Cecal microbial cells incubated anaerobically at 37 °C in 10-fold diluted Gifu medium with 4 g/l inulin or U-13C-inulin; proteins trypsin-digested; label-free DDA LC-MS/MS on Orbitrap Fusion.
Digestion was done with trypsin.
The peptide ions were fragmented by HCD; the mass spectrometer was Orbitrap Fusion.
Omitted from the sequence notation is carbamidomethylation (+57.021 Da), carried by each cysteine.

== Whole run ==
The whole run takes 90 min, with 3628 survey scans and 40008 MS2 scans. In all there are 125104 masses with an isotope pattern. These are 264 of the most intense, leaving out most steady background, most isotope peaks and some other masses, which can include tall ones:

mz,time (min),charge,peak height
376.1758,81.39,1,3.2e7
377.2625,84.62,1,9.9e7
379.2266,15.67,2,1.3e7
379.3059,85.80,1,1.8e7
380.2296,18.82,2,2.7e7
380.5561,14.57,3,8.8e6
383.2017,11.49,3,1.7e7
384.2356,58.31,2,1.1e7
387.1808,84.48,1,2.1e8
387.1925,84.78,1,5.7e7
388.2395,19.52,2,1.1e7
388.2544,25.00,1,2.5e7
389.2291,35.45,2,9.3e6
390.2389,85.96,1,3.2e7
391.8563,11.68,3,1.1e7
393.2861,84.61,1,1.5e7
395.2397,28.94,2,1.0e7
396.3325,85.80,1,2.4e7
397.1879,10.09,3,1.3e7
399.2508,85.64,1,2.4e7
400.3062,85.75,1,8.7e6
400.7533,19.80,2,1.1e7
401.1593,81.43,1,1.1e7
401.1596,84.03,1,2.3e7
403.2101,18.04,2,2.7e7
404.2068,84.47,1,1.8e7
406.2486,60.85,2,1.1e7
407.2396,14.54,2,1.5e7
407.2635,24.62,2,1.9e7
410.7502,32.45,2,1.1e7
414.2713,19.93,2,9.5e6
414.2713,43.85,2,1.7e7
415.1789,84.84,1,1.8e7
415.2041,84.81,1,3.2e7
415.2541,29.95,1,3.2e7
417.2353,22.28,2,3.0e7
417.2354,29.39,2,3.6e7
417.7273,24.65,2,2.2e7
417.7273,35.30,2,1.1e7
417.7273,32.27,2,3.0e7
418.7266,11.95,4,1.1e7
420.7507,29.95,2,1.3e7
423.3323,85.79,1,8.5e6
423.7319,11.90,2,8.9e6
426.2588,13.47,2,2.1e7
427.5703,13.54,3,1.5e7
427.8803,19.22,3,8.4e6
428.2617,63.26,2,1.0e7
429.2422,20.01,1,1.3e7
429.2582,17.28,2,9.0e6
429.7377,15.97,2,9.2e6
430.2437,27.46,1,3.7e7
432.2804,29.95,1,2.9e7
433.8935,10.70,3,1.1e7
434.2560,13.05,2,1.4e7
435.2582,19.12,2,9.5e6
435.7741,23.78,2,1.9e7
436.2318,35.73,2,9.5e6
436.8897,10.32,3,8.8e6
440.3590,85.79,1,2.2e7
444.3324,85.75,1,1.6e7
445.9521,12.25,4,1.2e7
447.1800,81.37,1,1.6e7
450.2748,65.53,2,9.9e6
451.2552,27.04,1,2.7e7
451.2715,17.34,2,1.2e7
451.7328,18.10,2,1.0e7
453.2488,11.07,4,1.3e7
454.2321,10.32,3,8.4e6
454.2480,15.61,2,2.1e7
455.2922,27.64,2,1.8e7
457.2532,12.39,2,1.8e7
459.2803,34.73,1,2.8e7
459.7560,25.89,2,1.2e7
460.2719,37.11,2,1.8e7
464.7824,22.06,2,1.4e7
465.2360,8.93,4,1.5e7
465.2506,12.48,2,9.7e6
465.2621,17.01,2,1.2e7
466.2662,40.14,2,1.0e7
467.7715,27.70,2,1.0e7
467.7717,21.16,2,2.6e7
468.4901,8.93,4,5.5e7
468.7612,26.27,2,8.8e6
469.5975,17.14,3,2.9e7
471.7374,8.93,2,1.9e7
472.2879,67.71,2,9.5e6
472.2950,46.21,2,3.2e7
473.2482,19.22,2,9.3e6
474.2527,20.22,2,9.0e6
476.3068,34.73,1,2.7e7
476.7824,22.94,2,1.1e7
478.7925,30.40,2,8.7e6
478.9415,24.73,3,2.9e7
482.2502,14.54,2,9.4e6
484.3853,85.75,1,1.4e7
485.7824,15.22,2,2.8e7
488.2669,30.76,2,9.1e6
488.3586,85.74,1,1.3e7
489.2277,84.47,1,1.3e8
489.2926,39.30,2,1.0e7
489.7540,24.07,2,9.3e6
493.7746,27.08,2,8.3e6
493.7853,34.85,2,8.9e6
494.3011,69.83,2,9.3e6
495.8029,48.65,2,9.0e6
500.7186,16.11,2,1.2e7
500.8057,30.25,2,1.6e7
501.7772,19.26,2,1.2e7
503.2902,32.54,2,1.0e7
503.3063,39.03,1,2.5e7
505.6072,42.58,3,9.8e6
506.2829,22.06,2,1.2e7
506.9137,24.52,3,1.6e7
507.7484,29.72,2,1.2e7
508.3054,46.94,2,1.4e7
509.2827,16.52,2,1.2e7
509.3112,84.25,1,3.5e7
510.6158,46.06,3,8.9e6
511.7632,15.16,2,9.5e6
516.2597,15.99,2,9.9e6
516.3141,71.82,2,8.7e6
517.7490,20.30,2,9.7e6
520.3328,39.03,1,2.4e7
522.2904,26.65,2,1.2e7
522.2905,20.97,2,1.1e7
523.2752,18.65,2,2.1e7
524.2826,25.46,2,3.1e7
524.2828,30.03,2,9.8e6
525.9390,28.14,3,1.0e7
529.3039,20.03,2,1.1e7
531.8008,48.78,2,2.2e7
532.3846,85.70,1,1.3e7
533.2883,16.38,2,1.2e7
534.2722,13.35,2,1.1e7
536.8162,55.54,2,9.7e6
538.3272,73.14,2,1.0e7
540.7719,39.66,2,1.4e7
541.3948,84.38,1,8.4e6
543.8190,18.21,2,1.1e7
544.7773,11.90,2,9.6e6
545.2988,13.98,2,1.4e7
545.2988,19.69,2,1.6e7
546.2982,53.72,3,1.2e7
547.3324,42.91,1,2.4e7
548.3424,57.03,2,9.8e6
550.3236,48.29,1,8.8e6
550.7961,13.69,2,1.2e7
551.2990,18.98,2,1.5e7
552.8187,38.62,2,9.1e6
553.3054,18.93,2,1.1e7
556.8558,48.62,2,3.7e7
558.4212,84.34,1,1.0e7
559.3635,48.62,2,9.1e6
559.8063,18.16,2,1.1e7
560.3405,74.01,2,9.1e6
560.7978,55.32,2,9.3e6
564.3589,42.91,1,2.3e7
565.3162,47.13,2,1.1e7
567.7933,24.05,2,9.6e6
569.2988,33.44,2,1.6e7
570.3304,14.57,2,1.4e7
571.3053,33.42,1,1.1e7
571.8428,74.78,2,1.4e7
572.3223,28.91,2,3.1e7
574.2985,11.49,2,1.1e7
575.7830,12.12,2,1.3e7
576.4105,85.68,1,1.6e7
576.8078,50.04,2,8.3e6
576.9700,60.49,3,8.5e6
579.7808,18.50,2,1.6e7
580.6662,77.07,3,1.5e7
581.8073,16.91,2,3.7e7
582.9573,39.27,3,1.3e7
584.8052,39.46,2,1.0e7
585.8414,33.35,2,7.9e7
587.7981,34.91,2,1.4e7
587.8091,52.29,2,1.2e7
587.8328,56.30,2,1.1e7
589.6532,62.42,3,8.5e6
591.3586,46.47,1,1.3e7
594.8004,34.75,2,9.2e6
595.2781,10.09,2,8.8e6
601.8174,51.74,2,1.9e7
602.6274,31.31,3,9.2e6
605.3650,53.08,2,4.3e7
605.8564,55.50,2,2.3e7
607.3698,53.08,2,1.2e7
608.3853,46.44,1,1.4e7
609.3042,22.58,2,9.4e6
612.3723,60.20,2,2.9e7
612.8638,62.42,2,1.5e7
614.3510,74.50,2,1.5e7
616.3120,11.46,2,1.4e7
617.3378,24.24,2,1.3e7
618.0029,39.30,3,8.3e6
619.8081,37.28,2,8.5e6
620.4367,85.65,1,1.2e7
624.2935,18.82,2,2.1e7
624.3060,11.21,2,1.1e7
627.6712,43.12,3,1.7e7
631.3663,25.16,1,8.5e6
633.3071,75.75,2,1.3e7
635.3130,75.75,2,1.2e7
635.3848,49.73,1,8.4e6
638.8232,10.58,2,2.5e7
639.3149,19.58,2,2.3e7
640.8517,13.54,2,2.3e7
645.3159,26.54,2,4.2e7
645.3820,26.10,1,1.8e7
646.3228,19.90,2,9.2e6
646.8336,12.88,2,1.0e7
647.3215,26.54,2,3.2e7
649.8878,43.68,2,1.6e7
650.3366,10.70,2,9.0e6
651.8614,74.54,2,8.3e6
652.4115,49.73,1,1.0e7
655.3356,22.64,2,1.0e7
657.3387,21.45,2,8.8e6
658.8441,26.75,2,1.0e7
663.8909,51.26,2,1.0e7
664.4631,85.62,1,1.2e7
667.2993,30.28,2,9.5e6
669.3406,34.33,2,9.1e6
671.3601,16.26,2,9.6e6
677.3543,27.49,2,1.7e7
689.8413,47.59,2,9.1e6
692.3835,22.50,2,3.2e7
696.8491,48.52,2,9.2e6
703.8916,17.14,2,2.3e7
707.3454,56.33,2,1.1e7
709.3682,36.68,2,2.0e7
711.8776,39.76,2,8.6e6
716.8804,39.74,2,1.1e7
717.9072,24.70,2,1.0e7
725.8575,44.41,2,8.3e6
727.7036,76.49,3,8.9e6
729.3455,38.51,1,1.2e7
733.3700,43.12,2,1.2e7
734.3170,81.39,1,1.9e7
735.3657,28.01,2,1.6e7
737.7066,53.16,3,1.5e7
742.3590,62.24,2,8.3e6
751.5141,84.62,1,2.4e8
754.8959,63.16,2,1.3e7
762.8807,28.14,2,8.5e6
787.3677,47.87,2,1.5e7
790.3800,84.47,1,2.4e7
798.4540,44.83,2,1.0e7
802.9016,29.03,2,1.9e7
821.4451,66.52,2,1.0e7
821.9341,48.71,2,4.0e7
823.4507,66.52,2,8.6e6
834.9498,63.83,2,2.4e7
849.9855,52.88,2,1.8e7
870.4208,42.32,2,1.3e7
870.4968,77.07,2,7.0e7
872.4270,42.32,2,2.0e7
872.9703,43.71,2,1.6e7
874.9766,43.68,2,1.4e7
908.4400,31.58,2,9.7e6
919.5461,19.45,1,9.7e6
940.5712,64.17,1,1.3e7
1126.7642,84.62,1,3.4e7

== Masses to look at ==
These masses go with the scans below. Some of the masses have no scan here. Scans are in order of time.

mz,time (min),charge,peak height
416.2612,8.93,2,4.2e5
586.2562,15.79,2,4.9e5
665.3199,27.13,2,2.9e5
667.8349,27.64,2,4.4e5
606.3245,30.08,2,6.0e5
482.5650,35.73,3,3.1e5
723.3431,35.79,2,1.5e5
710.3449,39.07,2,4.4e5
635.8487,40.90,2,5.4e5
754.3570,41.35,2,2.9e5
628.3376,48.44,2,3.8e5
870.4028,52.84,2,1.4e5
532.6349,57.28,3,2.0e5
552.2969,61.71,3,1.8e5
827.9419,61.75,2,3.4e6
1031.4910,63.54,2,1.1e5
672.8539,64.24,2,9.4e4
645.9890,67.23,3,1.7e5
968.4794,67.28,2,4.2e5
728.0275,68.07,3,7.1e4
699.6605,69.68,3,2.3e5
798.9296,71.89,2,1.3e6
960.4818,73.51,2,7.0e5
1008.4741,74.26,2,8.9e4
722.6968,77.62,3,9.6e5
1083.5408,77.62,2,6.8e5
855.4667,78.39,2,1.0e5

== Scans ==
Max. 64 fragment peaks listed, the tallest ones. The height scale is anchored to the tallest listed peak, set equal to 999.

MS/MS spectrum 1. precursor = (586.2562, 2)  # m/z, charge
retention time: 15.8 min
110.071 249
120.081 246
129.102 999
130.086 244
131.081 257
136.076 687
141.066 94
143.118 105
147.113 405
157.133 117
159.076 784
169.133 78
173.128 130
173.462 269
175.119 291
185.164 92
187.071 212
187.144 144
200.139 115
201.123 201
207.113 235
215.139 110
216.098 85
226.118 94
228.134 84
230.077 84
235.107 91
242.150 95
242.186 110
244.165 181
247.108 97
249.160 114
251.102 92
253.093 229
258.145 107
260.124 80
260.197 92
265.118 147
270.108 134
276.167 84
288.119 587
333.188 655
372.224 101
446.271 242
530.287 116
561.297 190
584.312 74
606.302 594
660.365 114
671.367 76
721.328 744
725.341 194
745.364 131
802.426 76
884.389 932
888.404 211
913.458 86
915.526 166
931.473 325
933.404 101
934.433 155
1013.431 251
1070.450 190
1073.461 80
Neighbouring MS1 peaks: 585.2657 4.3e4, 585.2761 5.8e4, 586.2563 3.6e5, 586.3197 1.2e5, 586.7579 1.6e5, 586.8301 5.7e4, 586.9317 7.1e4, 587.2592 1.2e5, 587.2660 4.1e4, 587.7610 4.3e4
Matched peaks: 131.081 a2 | 136.076 imm(Y) | 141.066 b2-H2O | 159.076 b2 | 175.119 y1 | 187.071 internal-GE | 260.124 a3 | 270.108 b3-H2O | 276.167 y2 | 288.119 b3 | 333.188 y3 | 446.271 y4 | 606.302 y5 | 721.328 y6 | 884.389 y7 | 1013.431 y8 | 1070.450 y9
Best match: TGEYDCIGTR (confident, 99%)

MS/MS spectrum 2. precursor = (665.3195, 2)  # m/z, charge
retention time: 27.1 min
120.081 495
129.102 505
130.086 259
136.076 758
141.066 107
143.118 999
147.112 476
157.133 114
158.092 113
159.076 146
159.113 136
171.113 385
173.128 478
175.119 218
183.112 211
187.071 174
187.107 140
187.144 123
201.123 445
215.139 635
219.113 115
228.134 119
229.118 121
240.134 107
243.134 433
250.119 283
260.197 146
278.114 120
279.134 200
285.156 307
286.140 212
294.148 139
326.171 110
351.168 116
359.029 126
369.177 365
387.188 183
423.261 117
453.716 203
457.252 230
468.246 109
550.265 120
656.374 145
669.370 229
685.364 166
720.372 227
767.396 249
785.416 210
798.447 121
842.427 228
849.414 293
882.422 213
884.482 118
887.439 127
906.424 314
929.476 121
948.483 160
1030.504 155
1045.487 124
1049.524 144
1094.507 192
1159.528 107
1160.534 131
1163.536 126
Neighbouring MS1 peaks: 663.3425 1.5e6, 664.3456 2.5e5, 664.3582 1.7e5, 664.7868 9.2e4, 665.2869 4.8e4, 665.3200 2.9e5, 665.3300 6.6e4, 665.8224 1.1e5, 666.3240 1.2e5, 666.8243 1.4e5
Matched peaks: 129.102 y1-H2O | 130.086 y1-NH3 | 136.076 imm(Y) | 143.118 a2 | 147.112 y1 | 171.113 b2 | 260.197 y2 | 285.156 b3 | 423.261 y3 | 767.396 y6 | 882.422 y7 | 1045.487 y8 | 1159.528 y9 | 1160.534 y9 13C
Best match: AVNYDSQEYLK (confident, 99%)

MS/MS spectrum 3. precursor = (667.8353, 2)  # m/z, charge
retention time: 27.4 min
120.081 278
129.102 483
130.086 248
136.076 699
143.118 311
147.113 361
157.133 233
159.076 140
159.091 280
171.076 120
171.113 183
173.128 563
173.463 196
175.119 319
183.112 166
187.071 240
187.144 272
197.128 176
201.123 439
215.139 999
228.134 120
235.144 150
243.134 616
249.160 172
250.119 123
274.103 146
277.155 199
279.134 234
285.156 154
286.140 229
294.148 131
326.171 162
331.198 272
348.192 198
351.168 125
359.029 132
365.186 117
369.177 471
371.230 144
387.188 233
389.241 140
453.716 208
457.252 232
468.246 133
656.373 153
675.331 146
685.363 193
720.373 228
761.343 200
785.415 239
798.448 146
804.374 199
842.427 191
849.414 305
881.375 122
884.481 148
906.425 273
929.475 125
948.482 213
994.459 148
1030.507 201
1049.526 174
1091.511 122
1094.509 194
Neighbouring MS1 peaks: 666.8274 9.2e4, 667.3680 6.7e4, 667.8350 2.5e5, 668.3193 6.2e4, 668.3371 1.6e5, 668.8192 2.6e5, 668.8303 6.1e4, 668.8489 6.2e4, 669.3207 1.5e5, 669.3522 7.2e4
Matched peaks: none made
Best match: unidentified

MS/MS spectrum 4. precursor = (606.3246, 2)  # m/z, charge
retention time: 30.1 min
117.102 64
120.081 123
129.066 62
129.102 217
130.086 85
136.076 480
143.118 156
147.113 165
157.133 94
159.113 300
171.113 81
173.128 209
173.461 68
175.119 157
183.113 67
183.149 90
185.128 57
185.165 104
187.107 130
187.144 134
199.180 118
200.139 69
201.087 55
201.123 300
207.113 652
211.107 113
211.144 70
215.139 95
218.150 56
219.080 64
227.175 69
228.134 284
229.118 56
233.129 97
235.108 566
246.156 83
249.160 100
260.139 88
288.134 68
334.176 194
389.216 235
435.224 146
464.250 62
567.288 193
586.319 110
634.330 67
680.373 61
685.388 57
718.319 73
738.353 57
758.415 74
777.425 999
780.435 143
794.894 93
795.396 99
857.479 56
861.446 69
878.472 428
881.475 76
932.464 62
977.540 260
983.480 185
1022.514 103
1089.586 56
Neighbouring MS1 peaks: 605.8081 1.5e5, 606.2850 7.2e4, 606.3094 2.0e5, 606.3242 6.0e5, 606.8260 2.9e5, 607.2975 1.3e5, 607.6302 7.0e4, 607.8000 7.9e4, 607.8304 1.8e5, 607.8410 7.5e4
Matched peaks: 136.076 imm(Y) | 173.128 internal-VT-CO | 175.119 y1 | 183.113 internal-VT-H2O | 183.149 internal-PI-CO | 201.123 internal-VT | 207.113 a2 | 211.144 internal-PI | 235.108 b2 | 246.156 y2 | 334.176 b3 | 389.216 y7++ | 435.224 b4 | 567.288 y5 | 680.373 y6 | 777.425 y7 | 861.446 b8-H2O | 878.472 y8 | 977.540 y9
Best match: AYVTPIYASAR (confident, 99%)

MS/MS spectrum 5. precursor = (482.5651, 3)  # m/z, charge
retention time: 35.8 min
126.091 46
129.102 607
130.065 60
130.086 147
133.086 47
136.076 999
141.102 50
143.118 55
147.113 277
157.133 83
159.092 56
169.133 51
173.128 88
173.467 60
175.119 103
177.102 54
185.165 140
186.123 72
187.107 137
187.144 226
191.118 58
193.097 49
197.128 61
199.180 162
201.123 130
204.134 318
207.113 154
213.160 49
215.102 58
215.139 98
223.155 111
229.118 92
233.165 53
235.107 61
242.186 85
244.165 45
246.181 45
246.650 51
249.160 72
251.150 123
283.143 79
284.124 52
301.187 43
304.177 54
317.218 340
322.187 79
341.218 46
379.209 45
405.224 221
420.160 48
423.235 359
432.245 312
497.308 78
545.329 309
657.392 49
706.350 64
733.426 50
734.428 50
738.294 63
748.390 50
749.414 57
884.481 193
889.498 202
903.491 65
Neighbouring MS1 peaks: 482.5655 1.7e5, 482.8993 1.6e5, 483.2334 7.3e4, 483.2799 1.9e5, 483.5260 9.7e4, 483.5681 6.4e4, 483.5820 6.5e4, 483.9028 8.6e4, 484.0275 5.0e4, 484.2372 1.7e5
Matched peaks: 129.102 y1-H2O | 130.086 y1-NH3 | 136.076 imm(Y) | 147.113 y1 | 159.092 imm(W) | 186.123 y2-H2O | 187.107 y2-NH3 | 204.134 y2 | 317.218 y3 | 432.245 y4 | 545.329 y5 | 738.294 b6 | 748.390 y7-NH3
Best match: NWHENGYLDLGK (confident, 99%)

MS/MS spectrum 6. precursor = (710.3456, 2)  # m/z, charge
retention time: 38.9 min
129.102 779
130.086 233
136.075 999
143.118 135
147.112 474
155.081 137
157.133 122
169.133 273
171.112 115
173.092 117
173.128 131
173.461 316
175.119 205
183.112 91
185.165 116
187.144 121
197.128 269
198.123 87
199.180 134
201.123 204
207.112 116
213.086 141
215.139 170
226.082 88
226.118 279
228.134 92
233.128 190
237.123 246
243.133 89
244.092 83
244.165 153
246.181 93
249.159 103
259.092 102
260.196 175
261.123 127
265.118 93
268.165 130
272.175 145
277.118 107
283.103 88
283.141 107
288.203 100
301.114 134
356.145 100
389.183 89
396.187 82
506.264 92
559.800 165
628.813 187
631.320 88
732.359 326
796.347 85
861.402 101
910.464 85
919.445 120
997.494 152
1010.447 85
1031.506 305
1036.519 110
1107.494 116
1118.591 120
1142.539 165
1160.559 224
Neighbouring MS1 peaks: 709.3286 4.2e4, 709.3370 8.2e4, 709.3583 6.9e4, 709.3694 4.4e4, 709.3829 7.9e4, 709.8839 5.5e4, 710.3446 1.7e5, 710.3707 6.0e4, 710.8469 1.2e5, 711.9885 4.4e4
Matched peaks: 129.102 y1-H2O | 130.086 y1-NH3 | 136.075 imm(Y) | 147.112 y1 | 233.128 a2 | 246.181 y2 | 261.123 b2 | 283.141 internal-PQG | 356.145 internal-EPE | 389.183 b3 | 506.264 y4 | 628.813 y11++ | 732.359 y6 | 861.402 y7 | 1031.506 y9 | 1142.539 y10-NH3
Best match: YPQGIEPEEMVK (confident, 99%)

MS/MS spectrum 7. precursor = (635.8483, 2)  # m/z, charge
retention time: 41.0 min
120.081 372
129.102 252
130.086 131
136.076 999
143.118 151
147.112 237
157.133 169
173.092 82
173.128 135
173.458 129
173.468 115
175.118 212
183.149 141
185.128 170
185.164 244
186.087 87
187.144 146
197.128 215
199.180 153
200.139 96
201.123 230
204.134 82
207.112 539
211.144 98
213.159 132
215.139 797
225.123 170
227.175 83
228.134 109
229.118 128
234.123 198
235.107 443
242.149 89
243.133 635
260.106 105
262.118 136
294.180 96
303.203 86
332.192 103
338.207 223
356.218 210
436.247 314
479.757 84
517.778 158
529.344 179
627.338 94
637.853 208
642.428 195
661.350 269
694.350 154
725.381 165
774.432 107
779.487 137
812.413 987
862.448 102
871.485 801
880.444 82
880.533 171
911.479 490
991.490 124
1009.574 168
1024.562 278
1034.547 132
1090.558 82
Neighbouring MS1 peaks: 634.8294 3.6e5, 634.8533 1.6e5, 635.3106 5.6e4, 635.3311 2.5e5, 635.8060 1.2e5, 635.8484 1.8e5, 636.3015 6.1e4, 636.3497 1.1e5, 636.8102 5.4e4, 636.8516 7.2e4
Matched peaks: 120.081 imm(F) | 175.118 y1 | 234.123 a2 | 262.118 b2 | 529.344 y4 | 627.338 p-NH3++ | 642.428 y5 | 779.487 y6 | 880.533 y7 | 1009.574 y8
Best match: NFETHILQIR (fairly confident, 90%)

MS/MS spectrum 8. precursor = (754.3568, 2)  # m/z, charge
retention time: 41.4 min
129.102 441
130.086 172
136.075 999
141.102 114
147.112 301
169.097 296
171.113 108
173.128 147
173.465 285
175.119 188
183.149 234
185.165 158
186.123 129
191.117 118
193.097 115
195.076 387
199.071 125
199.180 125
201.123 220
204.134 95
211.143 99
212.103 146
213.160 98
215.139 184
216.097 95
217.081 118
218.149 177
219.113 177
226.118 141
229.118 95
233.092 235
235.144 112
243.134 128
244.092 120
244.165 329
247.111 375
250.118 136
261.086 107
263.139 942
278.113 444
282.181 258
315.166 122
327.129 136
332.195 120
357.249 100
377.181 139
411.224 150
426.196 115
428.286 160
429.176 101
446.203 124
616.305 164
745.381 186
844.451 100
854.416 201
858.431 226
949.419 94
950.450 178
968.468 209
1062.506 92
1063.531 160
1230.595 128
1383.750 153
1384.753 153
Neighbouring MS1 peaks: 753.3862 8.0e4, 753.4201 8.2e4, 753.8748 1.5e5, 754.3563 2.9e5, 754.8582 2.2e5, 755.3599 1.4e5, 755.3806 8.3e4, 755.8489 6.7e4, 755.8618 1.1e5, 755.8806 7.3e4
Matched peaks: 136.075 imm(Y) | 250.118 a2 | 261.086 b2-NH3 | 263.139 y2 | 278.113 b2 | 282.181 internal-PAL | 315.166 internal-EGK | 377.181 y3 | 411.224 internal-PALE | 429.176 b4-NH3 | 446.203 b4 | 949.419 y8 | 1062.506 y9 | 1230.595 y11
Best match: YNPALEEEGKNPF (leaning, 80%); or other (doubtful, 20%)

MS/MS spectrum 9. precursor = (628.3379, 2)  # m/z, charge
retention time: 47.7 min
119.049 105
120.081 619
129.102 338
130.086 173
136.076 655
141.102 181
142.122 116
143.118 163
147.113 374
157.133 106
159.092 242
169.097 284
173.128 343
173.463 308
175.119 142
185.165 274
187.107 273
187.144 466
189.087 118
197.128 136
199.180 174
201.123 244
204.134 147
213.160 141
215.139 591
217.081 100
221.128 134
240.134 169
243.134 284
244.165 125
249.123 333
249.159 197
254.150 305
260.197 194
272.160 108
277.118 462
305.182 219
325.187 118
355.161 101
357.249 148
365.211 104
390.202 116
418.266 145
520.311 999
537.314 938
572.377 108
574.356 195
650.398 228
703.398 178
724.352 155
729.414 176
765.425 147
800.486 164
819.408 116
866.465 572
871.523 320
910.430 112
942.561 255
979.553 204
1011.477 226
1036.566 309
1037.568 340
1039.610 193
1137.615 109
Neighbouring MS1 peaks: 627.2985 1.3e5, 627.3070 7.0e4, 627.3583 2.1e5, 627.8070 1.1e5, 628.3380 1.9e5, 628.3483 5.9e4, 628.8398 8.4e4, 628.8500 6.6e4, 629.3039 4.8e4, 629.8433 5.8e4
Matched peaks: 120.081 imm(F) | 175.119 y1 | 249.123 a2 | 277.118 b2 | 390.202 b3 | 537.314 y5 | 650.398 y6 | 765.425 y7 | 866.465 y8 | 979.553 y9
Best match: FELTDIPPAPR (confident, 99%)

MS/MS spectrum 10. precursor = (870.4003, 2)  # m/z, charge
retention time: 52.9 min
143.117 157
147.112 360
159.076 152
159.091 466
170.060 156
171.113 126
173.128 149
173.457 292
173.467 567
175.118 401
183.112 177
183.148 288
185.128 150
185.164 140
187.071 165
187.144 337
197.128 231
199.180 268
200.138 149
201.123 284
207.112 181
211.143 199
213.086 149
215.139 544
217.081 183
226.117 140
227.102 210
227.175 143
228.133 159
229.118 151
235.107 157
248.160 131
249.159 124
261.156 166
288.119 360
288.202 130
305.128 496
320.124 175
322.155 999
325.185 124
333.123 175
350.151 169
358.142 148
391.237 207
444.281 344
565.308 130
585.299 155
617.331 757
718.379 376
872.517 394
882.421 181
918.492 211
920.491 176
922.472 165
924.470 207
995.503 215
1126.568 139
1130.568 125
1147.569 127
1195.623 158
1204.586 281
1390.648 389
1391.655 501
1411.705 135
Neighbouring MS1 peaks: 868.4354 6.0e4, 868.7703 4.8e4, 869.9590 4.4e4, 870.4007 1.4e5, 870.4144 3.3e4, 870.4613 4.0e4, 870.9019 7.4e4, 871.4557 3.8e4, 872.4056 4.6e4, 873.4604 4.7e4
Matched peaks: 147.112 y1 | 159.091 imm(W) | 322.155 a2 | 350.151 b2 | 358.142 internal-PQ[Deamidated]M | 391.237 y3 | 617.331 y5 | 718.379 y6 | 918.492 y8 | 1147.569 y10 | 1204.586 y11 | 1390.648 y13 | 1391.655 y13 13C
Best match: WYGEGNDSITPQ[Deamidated]MIK (confident, 98%)

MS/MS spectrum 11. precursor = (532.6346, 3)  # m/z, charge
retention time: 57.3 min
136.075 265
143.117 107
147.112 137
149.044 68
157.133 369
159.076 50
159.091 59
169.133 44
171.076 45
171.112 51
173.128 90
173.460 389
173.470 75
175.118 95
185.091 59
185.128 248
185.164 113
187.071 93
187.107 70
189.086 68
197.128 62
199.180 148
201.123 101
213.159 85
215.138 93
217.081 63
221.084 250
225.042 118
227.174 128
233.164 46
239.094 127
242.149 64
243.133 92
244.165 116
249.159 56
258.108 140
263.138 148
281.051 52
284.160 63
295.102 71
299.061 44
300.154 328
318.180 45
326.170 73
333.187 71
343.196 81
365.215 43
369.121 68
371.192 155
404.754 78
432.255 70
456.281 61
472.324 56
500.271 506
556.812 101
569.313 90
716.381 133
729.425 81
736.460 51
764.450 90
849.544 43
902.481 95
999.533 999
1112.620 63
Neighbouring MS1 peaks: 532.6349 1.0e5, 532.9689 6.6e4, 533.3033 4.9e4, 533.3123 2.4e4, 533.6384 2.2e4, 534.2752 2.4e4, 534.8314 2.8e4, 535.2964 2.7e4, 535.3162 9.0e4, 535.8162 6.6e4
Matched peaks: 157.133 a2 | 175.118 y1 | 185.128 b2 | 242.149 b3 | 258.108 internal-AGE | 284.160 internal-PSV | 300.154 internal-GEL | 333.187 y3 | 343.196 a4 | 371.192 b4 | 432.255 y4 | 500.271 y9++ | 556.812 y10++ | 569.313 y5 | 716.381 y6 | 902.481 y8 | 999.533 y9 | 1112.620 y10
Best match: IAGELLPSVFHVSAR (confident, 99%)

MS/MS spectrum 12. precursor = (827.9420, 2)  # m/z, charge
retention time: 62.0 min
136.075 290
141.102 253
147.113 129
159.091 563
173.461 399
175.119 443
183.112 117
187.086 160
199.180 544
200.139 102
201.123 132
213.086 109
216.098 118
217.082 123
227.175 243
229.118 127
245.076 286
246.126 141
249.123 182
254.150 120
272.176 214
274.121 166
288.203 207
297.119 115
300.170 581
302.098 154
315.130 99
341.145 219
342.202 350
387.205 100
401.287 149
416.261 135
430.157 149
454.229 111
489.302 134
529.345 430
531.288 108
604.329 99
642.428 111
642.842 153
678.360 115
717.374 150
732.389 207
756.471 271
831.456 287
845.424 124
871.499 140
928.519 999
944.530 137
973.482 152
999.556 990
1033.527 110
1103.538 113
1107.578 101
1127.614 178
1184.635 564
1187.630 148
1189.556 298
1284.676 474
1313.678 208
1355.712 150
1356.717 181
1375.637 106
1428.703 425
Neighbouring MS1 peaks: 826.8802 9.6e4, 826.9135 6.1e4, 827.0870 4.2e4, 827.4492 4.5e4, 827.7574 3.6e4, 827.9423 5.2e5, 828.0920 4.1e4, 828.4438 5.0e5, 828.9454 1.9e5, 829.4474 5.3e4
Matched peaks: 175.119 y1 | 199.180 a2 | 201.123 internal-LD-CO | 217.082 internal-DQ[Deamidated]-CO | 227.175 b2 | 229.118 internal-LD | 245.076 internal-DQ[Deamidated] | 288.203 y2 | 302.098 internal-DQ[Deamidated]G | 315.130 internal-Q[Deamidated]GQ | 342.202 b3 | 401.287 y3 | 430.157 internal-DQ[Deamidated]GQ | 529.345 y5 | 642.428 y6 | 756.471 y7 | 871.499 y8 | 928.519 y9 | 999.556 y10 | 1127.614 y11 | 1184.635 y12 | 1313.678 y13 | 1428.703 y14
Best match: LLDQ[Deamidated]GQAGDNIGALLR (confident, 99%)

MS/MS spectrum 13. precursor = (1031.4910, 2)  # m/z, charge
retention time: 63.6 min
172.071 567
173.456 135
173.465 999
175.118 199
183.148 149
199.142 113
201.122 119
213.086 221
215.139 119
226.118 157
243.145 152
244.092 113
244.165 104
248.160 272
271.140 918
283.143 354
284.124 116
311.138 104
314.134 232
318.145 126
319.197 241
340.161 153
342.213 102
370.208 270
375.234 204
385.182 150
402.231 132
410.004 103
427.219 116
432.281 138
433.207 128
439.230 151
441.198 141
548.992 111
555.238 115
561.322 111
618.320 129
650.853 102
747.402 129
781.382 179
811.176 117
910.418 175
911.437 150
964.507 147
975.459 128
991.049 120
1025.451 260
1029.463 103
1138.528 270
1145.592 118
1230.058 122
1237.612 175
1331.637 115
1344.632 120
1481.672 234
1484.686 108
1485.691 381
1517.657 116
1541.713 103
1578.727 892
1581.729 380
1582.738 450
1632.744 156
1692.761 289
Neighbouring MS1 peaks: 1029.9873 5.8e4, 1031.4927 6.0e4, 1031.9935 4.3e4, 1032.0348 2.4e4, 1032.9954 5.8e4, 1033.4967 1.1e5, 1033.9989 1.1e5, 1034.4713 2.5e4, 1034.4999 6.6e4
Matched peaks: 172.071 b2 | 175.118 y1 | 243.145 a3 | 244.092 internal-GAD | 271.140 b3 | 342.213 a4 | 370.208 b4 | 375.234 y3 | 441.198 internal-PDEV | 618.320 y6 | 781.382 y7 | 910.418 y8 | 1025.451 y9 | 1138.528 y10 | 1237.612 y11 | 1481.672 y13 | 1578.727 y14 | 1692.761 y15
Best match: GNVVNPDEVIDEYGADSLR (confident, 99%)

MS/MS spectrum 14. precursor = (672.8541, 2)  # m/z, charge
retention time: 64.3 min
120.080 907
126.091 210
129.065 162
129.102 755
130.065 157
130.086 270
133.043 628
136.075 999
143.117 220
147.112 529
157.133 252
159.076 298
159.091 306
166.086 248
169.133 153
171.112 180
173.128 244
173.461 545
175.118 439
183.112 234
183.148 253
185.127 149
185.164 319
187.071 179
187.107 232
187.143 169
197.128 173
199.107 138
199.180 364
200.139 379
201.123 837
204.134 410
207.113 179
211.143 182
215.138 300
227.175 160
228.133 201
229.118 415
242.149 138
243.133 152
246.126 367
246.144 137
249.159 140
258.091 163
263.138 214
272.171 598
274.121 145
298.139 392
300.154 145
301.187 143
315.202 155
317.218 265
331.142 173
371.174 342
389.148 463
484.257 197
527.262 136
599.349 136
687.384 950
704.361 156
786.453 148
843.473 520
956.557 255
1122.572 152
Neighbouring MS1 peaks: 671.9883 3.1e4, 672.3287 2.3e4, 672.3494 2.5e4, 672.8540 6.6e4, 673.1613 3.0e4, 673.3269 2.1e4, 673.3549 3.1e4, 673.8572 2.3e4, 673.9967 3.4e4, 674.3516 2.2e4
Matched peaks: 129.102 y1-H2O | 130.086 y1-NH3 | 133.043 imm(C(cam)) | 147.112 y1 | 187.107 y2-NH3 | 201.123 a2 | 204.134 y2 | 229.118 b2 | 317.218 y3 | 331.142 internal-CIG | 371.174 internal-PCI | 389.148 b3 | 484.257 internal-PCIL | 687.384 y6 | 786.453 y7 | 843.473 y8 | 956.557 y9
Best match: DLCIGVPCILGK (confident, 99%)

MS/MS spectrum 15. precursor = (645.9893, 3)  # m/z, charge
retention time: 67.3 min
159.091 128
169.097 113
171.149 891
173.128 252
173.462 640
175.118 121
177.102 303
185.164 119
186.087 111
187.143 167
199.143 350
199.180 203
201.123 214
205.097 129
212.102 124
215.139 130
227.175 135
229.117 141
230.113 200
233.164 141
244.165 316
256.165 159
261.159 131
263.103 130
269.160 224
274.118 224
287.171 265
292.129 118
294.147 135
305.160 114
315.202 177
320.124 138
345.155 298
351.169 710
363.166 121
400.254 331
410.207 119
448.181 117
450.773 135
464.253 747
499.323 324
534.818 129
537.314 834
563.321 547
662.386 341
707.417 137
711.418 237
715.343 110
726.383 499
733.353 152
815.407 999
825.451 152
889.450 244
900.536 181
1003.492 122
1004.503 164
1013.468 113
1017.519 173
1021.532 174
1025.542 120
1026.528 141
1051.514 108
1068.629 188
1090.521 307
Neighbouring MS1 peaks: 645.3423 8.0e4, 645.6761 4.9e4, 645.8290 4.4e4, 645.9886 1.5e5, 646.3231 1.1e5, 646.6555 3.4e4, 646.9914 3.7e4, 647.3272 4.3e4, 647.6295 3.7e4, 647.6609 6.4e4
Matched peaks: 171.149 a2 | 186.087 internal-GAG | 199.143 b2 | 256.165 b3 | 287.171 y3-CH4SO | 294.147 y2 | 320.124 internal-GFD | 351.169 y3 | 400.254 y4-CH4SO | 464.253 y4 | 499.323 y5-CH4SO | 563.321 y5 | 662.386 y6-CH4SO | 715.343 b8-H2O | 726.383 y6 | 733.353 b8 | 825.451 y7-CH4SO | 889.450 y7 | 1003.492 y8 | 1026.528 y9-CH4SO | 1090.521 y9
Best match: VVGAGFDSLSNYYVLGM[Oxidation]K (confident, 99%)

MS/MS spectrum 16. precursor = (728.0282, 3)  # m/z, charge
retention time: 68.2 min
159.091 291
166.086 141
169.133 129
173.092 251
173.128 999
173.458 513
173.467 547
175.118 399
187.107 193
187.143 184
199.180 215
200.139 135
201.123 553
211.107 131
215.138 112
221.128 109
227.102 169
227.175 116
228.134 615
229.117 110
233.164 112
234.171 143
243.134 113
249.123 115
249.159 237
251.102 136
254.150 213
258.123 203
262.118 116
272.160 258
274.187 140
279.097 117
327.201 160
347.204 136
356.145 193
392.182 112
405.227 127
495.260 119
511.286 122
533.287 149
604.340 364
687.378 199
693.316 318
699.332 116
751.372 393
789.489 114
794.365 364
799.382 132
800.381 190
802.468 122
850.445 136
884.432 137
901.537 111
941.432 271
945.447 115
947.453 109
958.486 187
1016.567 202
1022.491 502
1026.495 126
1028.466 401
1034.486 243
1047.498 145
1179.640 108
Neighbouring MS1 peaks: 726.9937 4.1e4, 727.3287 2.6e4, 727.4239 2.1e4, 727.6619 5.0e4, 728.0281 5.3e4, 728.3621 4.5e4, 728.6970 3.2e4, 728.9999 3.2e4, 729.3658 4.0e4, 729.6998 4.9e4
Matched peaks: 175.118 y1 | 200.139 a2 | 211.107 b2-NH3 | 228.134 b2 | 327.201 b3 | 347.204 y3 | 356.145 internal-PEE | 511.286 b5-H2O | 604.340 y6 | 687.378 y7-CH4SO | 751.372 y7 | 850.445 y8 | 884.432 b8 | 947.453 y9-H2O | 1022.491 y10 | 1047.498 b9
Best match: VQVTTPEEYLGDVM[Oxidation]GSITAR (confident, 99%)

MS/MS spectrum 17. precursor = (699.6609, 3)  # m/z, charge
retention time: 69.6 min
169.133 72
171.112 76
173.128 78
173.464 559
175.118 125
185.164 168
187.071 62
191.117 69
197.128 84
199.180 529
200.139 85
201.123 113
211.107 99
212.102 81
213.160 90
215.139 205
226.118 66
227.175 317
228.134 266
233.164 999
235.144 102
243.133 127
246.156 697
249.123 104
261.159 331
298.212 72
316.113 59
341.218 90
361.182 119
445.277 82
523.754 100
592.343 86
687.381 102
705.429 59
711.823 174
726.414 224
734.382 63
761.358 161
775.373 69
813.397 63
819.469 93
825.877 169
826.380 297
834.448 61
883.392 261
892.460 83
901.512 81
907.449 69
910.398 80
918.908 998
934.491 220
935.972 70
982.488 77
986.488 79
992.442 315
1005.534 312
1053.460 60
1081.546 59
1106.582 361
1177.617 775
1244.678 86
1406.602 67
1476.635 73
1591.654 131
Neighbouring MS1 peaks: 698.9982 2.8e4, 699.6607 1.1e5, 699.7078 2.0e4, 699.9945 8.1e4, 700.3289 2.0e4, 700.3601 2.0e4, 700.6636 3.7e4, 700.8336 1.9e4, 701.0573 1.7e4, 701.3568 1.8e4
Matched peaks: 175.118 y1 | 233.164 a2 | 246.156 y2 | 261.159 b2 | 316.113 internal-ADE | 361.182 y3 | 523.754 y8++ | 711.823 y11++ | 761.358 y12++ | 775.373 y6 | 825.877 y13++ | 826.380 y13++ 13C | 883.392 y14++ | 910.398 y15-NH3++ | 918.908 y15++ | 992.442 y16++
Best match: LFADEVNFDRDWLDDAR (confident, 99%)

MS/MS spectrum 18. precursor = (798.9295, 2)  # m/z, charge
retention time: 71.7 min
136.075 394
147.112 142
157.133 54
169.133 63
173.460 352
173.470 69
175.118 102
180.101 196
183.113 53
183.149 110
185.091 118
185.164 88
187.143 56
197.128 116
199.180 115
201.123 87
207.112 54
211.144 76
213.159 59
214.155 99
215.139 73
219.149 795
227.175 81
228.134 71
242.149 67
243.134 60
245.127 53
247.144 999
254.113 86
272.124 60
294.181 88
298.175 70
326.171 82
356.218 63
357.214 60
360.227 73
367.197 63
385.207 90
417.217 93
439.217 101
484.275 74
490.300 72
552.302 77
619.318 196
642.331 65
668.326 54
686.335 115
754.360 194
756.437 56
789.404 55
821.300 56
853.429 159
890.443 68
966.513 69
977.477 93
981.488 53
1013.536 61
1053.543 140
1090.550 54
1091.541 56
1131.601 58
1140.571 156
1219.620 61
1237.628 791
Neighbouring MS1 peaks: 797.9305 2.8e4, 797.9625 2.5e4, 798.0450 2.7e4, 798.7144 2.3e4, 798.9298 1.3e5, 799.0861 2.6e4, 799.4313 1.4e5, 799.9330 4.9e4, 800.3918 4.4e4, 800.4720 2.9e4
Matched peaks: none made
Best match: unknown

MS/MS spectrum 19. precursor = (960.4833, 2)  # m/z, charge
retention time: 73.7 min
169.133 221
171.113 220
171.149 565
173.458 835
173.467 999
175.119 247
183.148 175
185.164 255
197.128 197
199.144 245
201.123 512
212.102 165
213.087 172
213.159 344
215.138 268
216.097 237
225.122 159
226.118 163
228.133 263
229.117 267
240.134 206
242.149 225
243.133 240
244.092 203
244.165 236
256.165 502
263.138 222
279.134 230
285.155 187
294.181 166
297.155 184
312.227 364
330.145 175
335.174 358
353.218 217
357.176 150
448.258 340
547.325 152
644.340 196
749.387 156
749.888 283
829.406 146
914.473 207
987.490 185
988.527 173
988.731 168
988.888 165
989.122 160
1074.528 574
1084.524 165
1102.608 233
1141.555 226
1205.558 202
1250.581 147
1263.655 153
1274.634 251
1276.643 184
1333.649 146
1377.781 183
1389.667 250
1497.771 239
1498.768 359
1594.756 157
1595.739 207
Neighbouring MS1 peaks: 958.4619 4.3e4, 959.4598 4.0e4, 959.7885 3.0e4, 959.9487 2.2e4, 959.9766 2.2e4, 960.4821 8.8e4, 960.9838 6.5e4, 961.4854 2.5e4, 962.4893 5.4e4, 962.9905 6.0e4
Compared with scan 15, this peptide measures about 15.99 Da lighter. Recurring here: scan 15's b2 and b3. Shifted by that mass: scan 15's y3 to 335.174, y4 to 448.258, y5 to 547.325, y8 to 987.490, y9 to 1074.528.
Matched peaks: 171.149 a2 | 199.144 b2 | 228.133 internal-VGA | 256.165 b3 | 285.155 internal-VGAG | 335.174 y3 | 448.258 y4 | 547.325 y5 | 987.490 y8 | 1074.528 y9 | 1274.634 y11 | 1389.667 y12
Best match: VVGAGFDSLSNYYVLGMK (confident, 99%)

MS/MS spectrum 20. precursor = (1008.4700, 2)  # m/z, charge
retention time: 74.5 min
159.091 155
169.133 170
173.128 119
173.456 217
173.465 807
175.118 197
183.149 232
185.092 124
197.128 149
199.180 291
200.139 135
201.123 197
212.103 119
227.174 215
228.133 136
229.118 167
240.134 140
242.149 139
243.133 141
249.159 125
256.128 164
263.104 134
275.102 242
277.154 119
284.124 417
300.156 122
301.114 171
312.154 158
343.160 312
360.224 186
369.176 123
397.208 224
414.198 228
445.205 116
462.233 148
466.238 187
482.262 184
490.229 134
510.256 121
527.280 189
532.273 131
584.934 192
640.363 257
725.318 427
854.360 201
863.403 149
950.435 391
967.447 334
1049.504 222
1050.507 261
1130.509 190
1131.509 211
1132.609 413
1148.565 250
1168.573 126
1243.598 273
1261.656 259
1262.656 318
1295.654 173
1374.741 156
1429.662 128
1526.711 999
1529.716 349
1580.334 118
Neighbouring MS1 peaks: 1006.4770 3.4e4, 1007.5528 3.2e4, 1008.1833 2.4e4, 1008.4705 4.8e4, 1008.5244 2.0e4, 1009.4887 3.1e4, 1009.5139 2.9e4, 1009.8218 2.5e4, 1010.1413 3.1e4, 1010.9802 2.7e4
Matched peaks: 175.118 y1 | 228.133 internal-GLG | 284.124 internal-PAD | 300.156 internal-ADL | 343.160 b4 | 397.208 internal-PADL | 462.233 a5 | 466.238 y3 | 490.229 b5 | 725.318 y6 | 854.360 y7 | 950.435 y8-NH3 | 967.447 y8 | 1049.504 b10 | 1050.507 b10 13C | 1130.509 y9 | 1131.509 y9 13C | 1243.598 y10 | 1429.662 y12 | 1526.711 y13
Best match: DGLGFPADLYLEGSDQYR (confident, 98%)

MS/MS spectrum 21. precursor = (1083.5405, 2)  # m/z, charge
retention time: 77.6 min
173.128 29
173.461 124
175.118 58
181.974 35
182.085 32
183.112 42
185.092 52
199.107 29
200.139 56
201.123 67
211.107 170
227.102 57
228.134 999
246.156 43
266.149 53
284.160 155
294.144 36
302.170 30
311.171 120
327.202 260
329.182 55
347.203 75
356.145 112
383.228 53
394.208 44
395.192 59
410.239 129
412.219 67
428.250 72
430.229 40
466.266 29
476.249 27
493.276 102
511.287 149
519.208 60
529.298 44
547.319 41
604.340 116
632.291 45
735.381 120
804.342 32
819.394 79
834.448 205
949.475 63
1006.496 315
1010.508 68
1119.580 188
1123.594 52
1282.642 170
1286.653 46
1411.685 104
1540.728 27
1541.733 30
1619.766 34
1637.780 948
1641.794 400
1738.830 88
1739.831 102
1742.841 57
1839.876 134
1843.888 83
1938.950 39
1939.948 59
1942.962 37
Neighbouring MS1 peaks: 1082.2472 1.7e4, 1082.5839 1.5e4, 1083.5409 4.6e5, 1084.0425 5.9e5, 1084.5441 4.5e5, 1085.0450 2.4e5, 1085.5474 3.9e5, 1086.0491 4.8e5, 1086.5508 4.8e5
Compared with scan 16, the neutral mass is about 16.00 Da lighter. Shared peaks include that scan's b2, b3, y1, y3 and y6. Moved by the same mass: scan 16's y7 to 735.381, y8 to 834.448, y10 to 1006.496.
Matched peaks: 173.128 internal-VT-CO | 175.118 y1 | 183.112 internal-VT-H2O | 199.107 internal-TP | 200.139 a2 | 201.123 internal-VT | 211.107 b2-NH3 | 227.102 internal-PE | 228.134 b2 | 246.156 y2 | 284.160 internal-VTT-H2O | 302.170 internal-VTT | 311.171 internal-QVT-H2O | 327.202 b3 | 329.182 internal-QVT | 347.203 y3 | 356.145 internal-PEE | 410.239 b4-H2O | 428.250 b4 | 430.229 internal-QVTT | 511.287 b5-H2O | 519.208 internal-PEEY | 529.298 b5 | 547.319 y5 | 604.340 y6 | 632.291 internal-PEEYL | 735.381 y7 | 819.394 y15++ | 834.448 y8 | 949.475 y9 | 1006.496 y10 | 1119.580 y11 | 1282.642 y12 | 1411.685 y13 | 1540.728 y14 | 1541.733 y14 13C | 1619.766 b15 | 1637.780 y15 | 1738.830 y16 | 1739.831 y16 13C | 1839.876 y17 | 1938.950 y18 | 1939.948 y18 13C
Best match: VQVTTPEEYLGDVMGSITAR (confident, 99%)

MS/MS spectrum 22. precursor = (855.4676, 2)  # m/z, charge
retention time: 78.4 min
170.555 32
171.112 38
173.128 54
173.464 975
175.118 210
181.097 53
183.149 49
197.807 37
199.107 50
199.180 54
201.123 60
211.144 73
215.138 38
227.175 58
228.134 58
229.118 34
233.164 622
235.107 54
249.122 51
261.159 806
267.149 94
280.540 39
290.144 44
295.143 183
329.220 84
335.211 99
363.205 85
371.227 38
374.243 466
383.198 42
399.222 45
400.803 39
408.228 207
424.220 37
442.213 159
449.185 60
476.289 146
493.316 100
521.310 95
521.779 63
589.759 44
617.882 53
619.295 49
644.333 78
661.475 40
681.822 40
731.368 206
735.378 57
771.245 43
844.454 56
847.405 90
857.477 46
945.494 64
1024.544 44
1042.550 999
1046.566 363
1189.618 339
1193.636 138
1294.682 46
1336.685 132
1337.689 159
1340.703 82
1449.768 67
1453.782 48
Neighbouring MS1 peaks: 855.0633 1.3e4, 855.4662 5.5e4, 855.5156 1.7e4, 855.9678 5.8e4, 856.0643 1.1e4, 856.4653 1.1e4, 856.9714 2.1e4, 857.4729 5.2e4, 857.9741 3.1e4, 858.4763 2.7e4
Matched peaks: 171.112 internal-PT-CO | 173.128 internal-IS-CO | 175.118 y1 | 181.097 internal-PT-H2O | 183.149 internal-PI-CO | 199.107 internal-PT | 199.180 internal-LL-CO | 201.123 internal-IS | 211.144 internal-PI | 215.138 internal-TI | 227.175 internal-LL | 229.118 internal-ID | 233.164 a2 | 261.159 b2 | 267.149 internal-FF-CO | 290.144 y2 | 295.143 internal-FF | 374.243 b3 | 399.222 internal-PTIS | 408.228 internal-LFF | 493.316 a4 | 521.310 b4 | 521.779 y10++ | 644.333 y6 | 731.368 y7 | 844.454 y8 | 945.494 y9 | 1024.544 y10-H2O | 1042.550 y10 | 1189.618 y11 | 1336.685 y12 | 1337.689 y12 13C | 1449.768 y13
Best match: FLLFFPTISSGPIDR (doubtful, 35%); or FLLFFPTLSSGPIDR (doubtful, 30%); or FILFFPTLSSGPIDR (doubtful, 30%)
Leucine and isoleucine cannot be told apart here.

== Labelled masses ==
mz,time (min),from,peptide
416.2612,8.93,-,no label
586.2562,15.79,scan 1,TGEYDCIGTR
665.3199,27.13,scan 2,AVNYDSQEYLK
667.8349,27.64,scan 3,no label
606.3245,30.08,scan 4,AYVTPIYASAR
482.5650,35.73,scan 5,NWHENGYLDLGK
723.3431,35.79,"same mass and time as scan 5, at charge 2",NWHENGYLDLGK
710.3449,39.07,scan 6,YPQGIEPEEMVK
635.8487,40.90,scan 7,NFETHILQIR
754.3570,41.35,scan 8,YNPALEEEGKNPF (uncertain)
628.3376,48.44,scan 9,FELTDIPPAPR
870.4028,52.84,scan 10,WYGEGNDSITPQ[Deamidated]MIK
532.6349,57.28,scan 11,IAGELLPSVFHVSAR
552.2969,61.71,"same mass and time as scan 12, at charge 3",LLDQ[Deamidated]GQAGDNIGALLR
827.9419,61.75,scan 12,LLDQ[Deamidated]GQAGDNIGALLR
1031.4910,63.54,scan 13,GNVVNPDEVIDEYGADSLR
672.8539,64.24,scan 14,DLCIGVPCILGK
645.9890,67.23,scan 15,VVGAGFDSLSNYYVLGM[Oxidation]K
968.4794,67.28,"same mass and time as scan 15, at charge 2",VVGAGFDSLSNYYVLGM[Oxidation]K
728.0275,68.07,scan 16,VQVTTPEEYLGDVM[Oxidation]GSITAR
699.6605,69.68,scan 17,LFADEVNFDRDWLDDAR
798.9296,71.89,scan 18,no label
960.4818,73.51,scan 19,VVGAGFDSLSNYYVLGMK
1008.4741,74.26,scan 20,DGLGFPADLYLEGSDQYR
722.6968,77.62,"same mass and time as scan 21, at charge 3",VQVTTPEEYLGDVMGSITAR
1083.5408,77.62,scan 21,VQVTTPEEYLGDVMGSITAR
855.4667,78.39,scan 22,FLLFFPTISSGPIDR (I or L uncertain)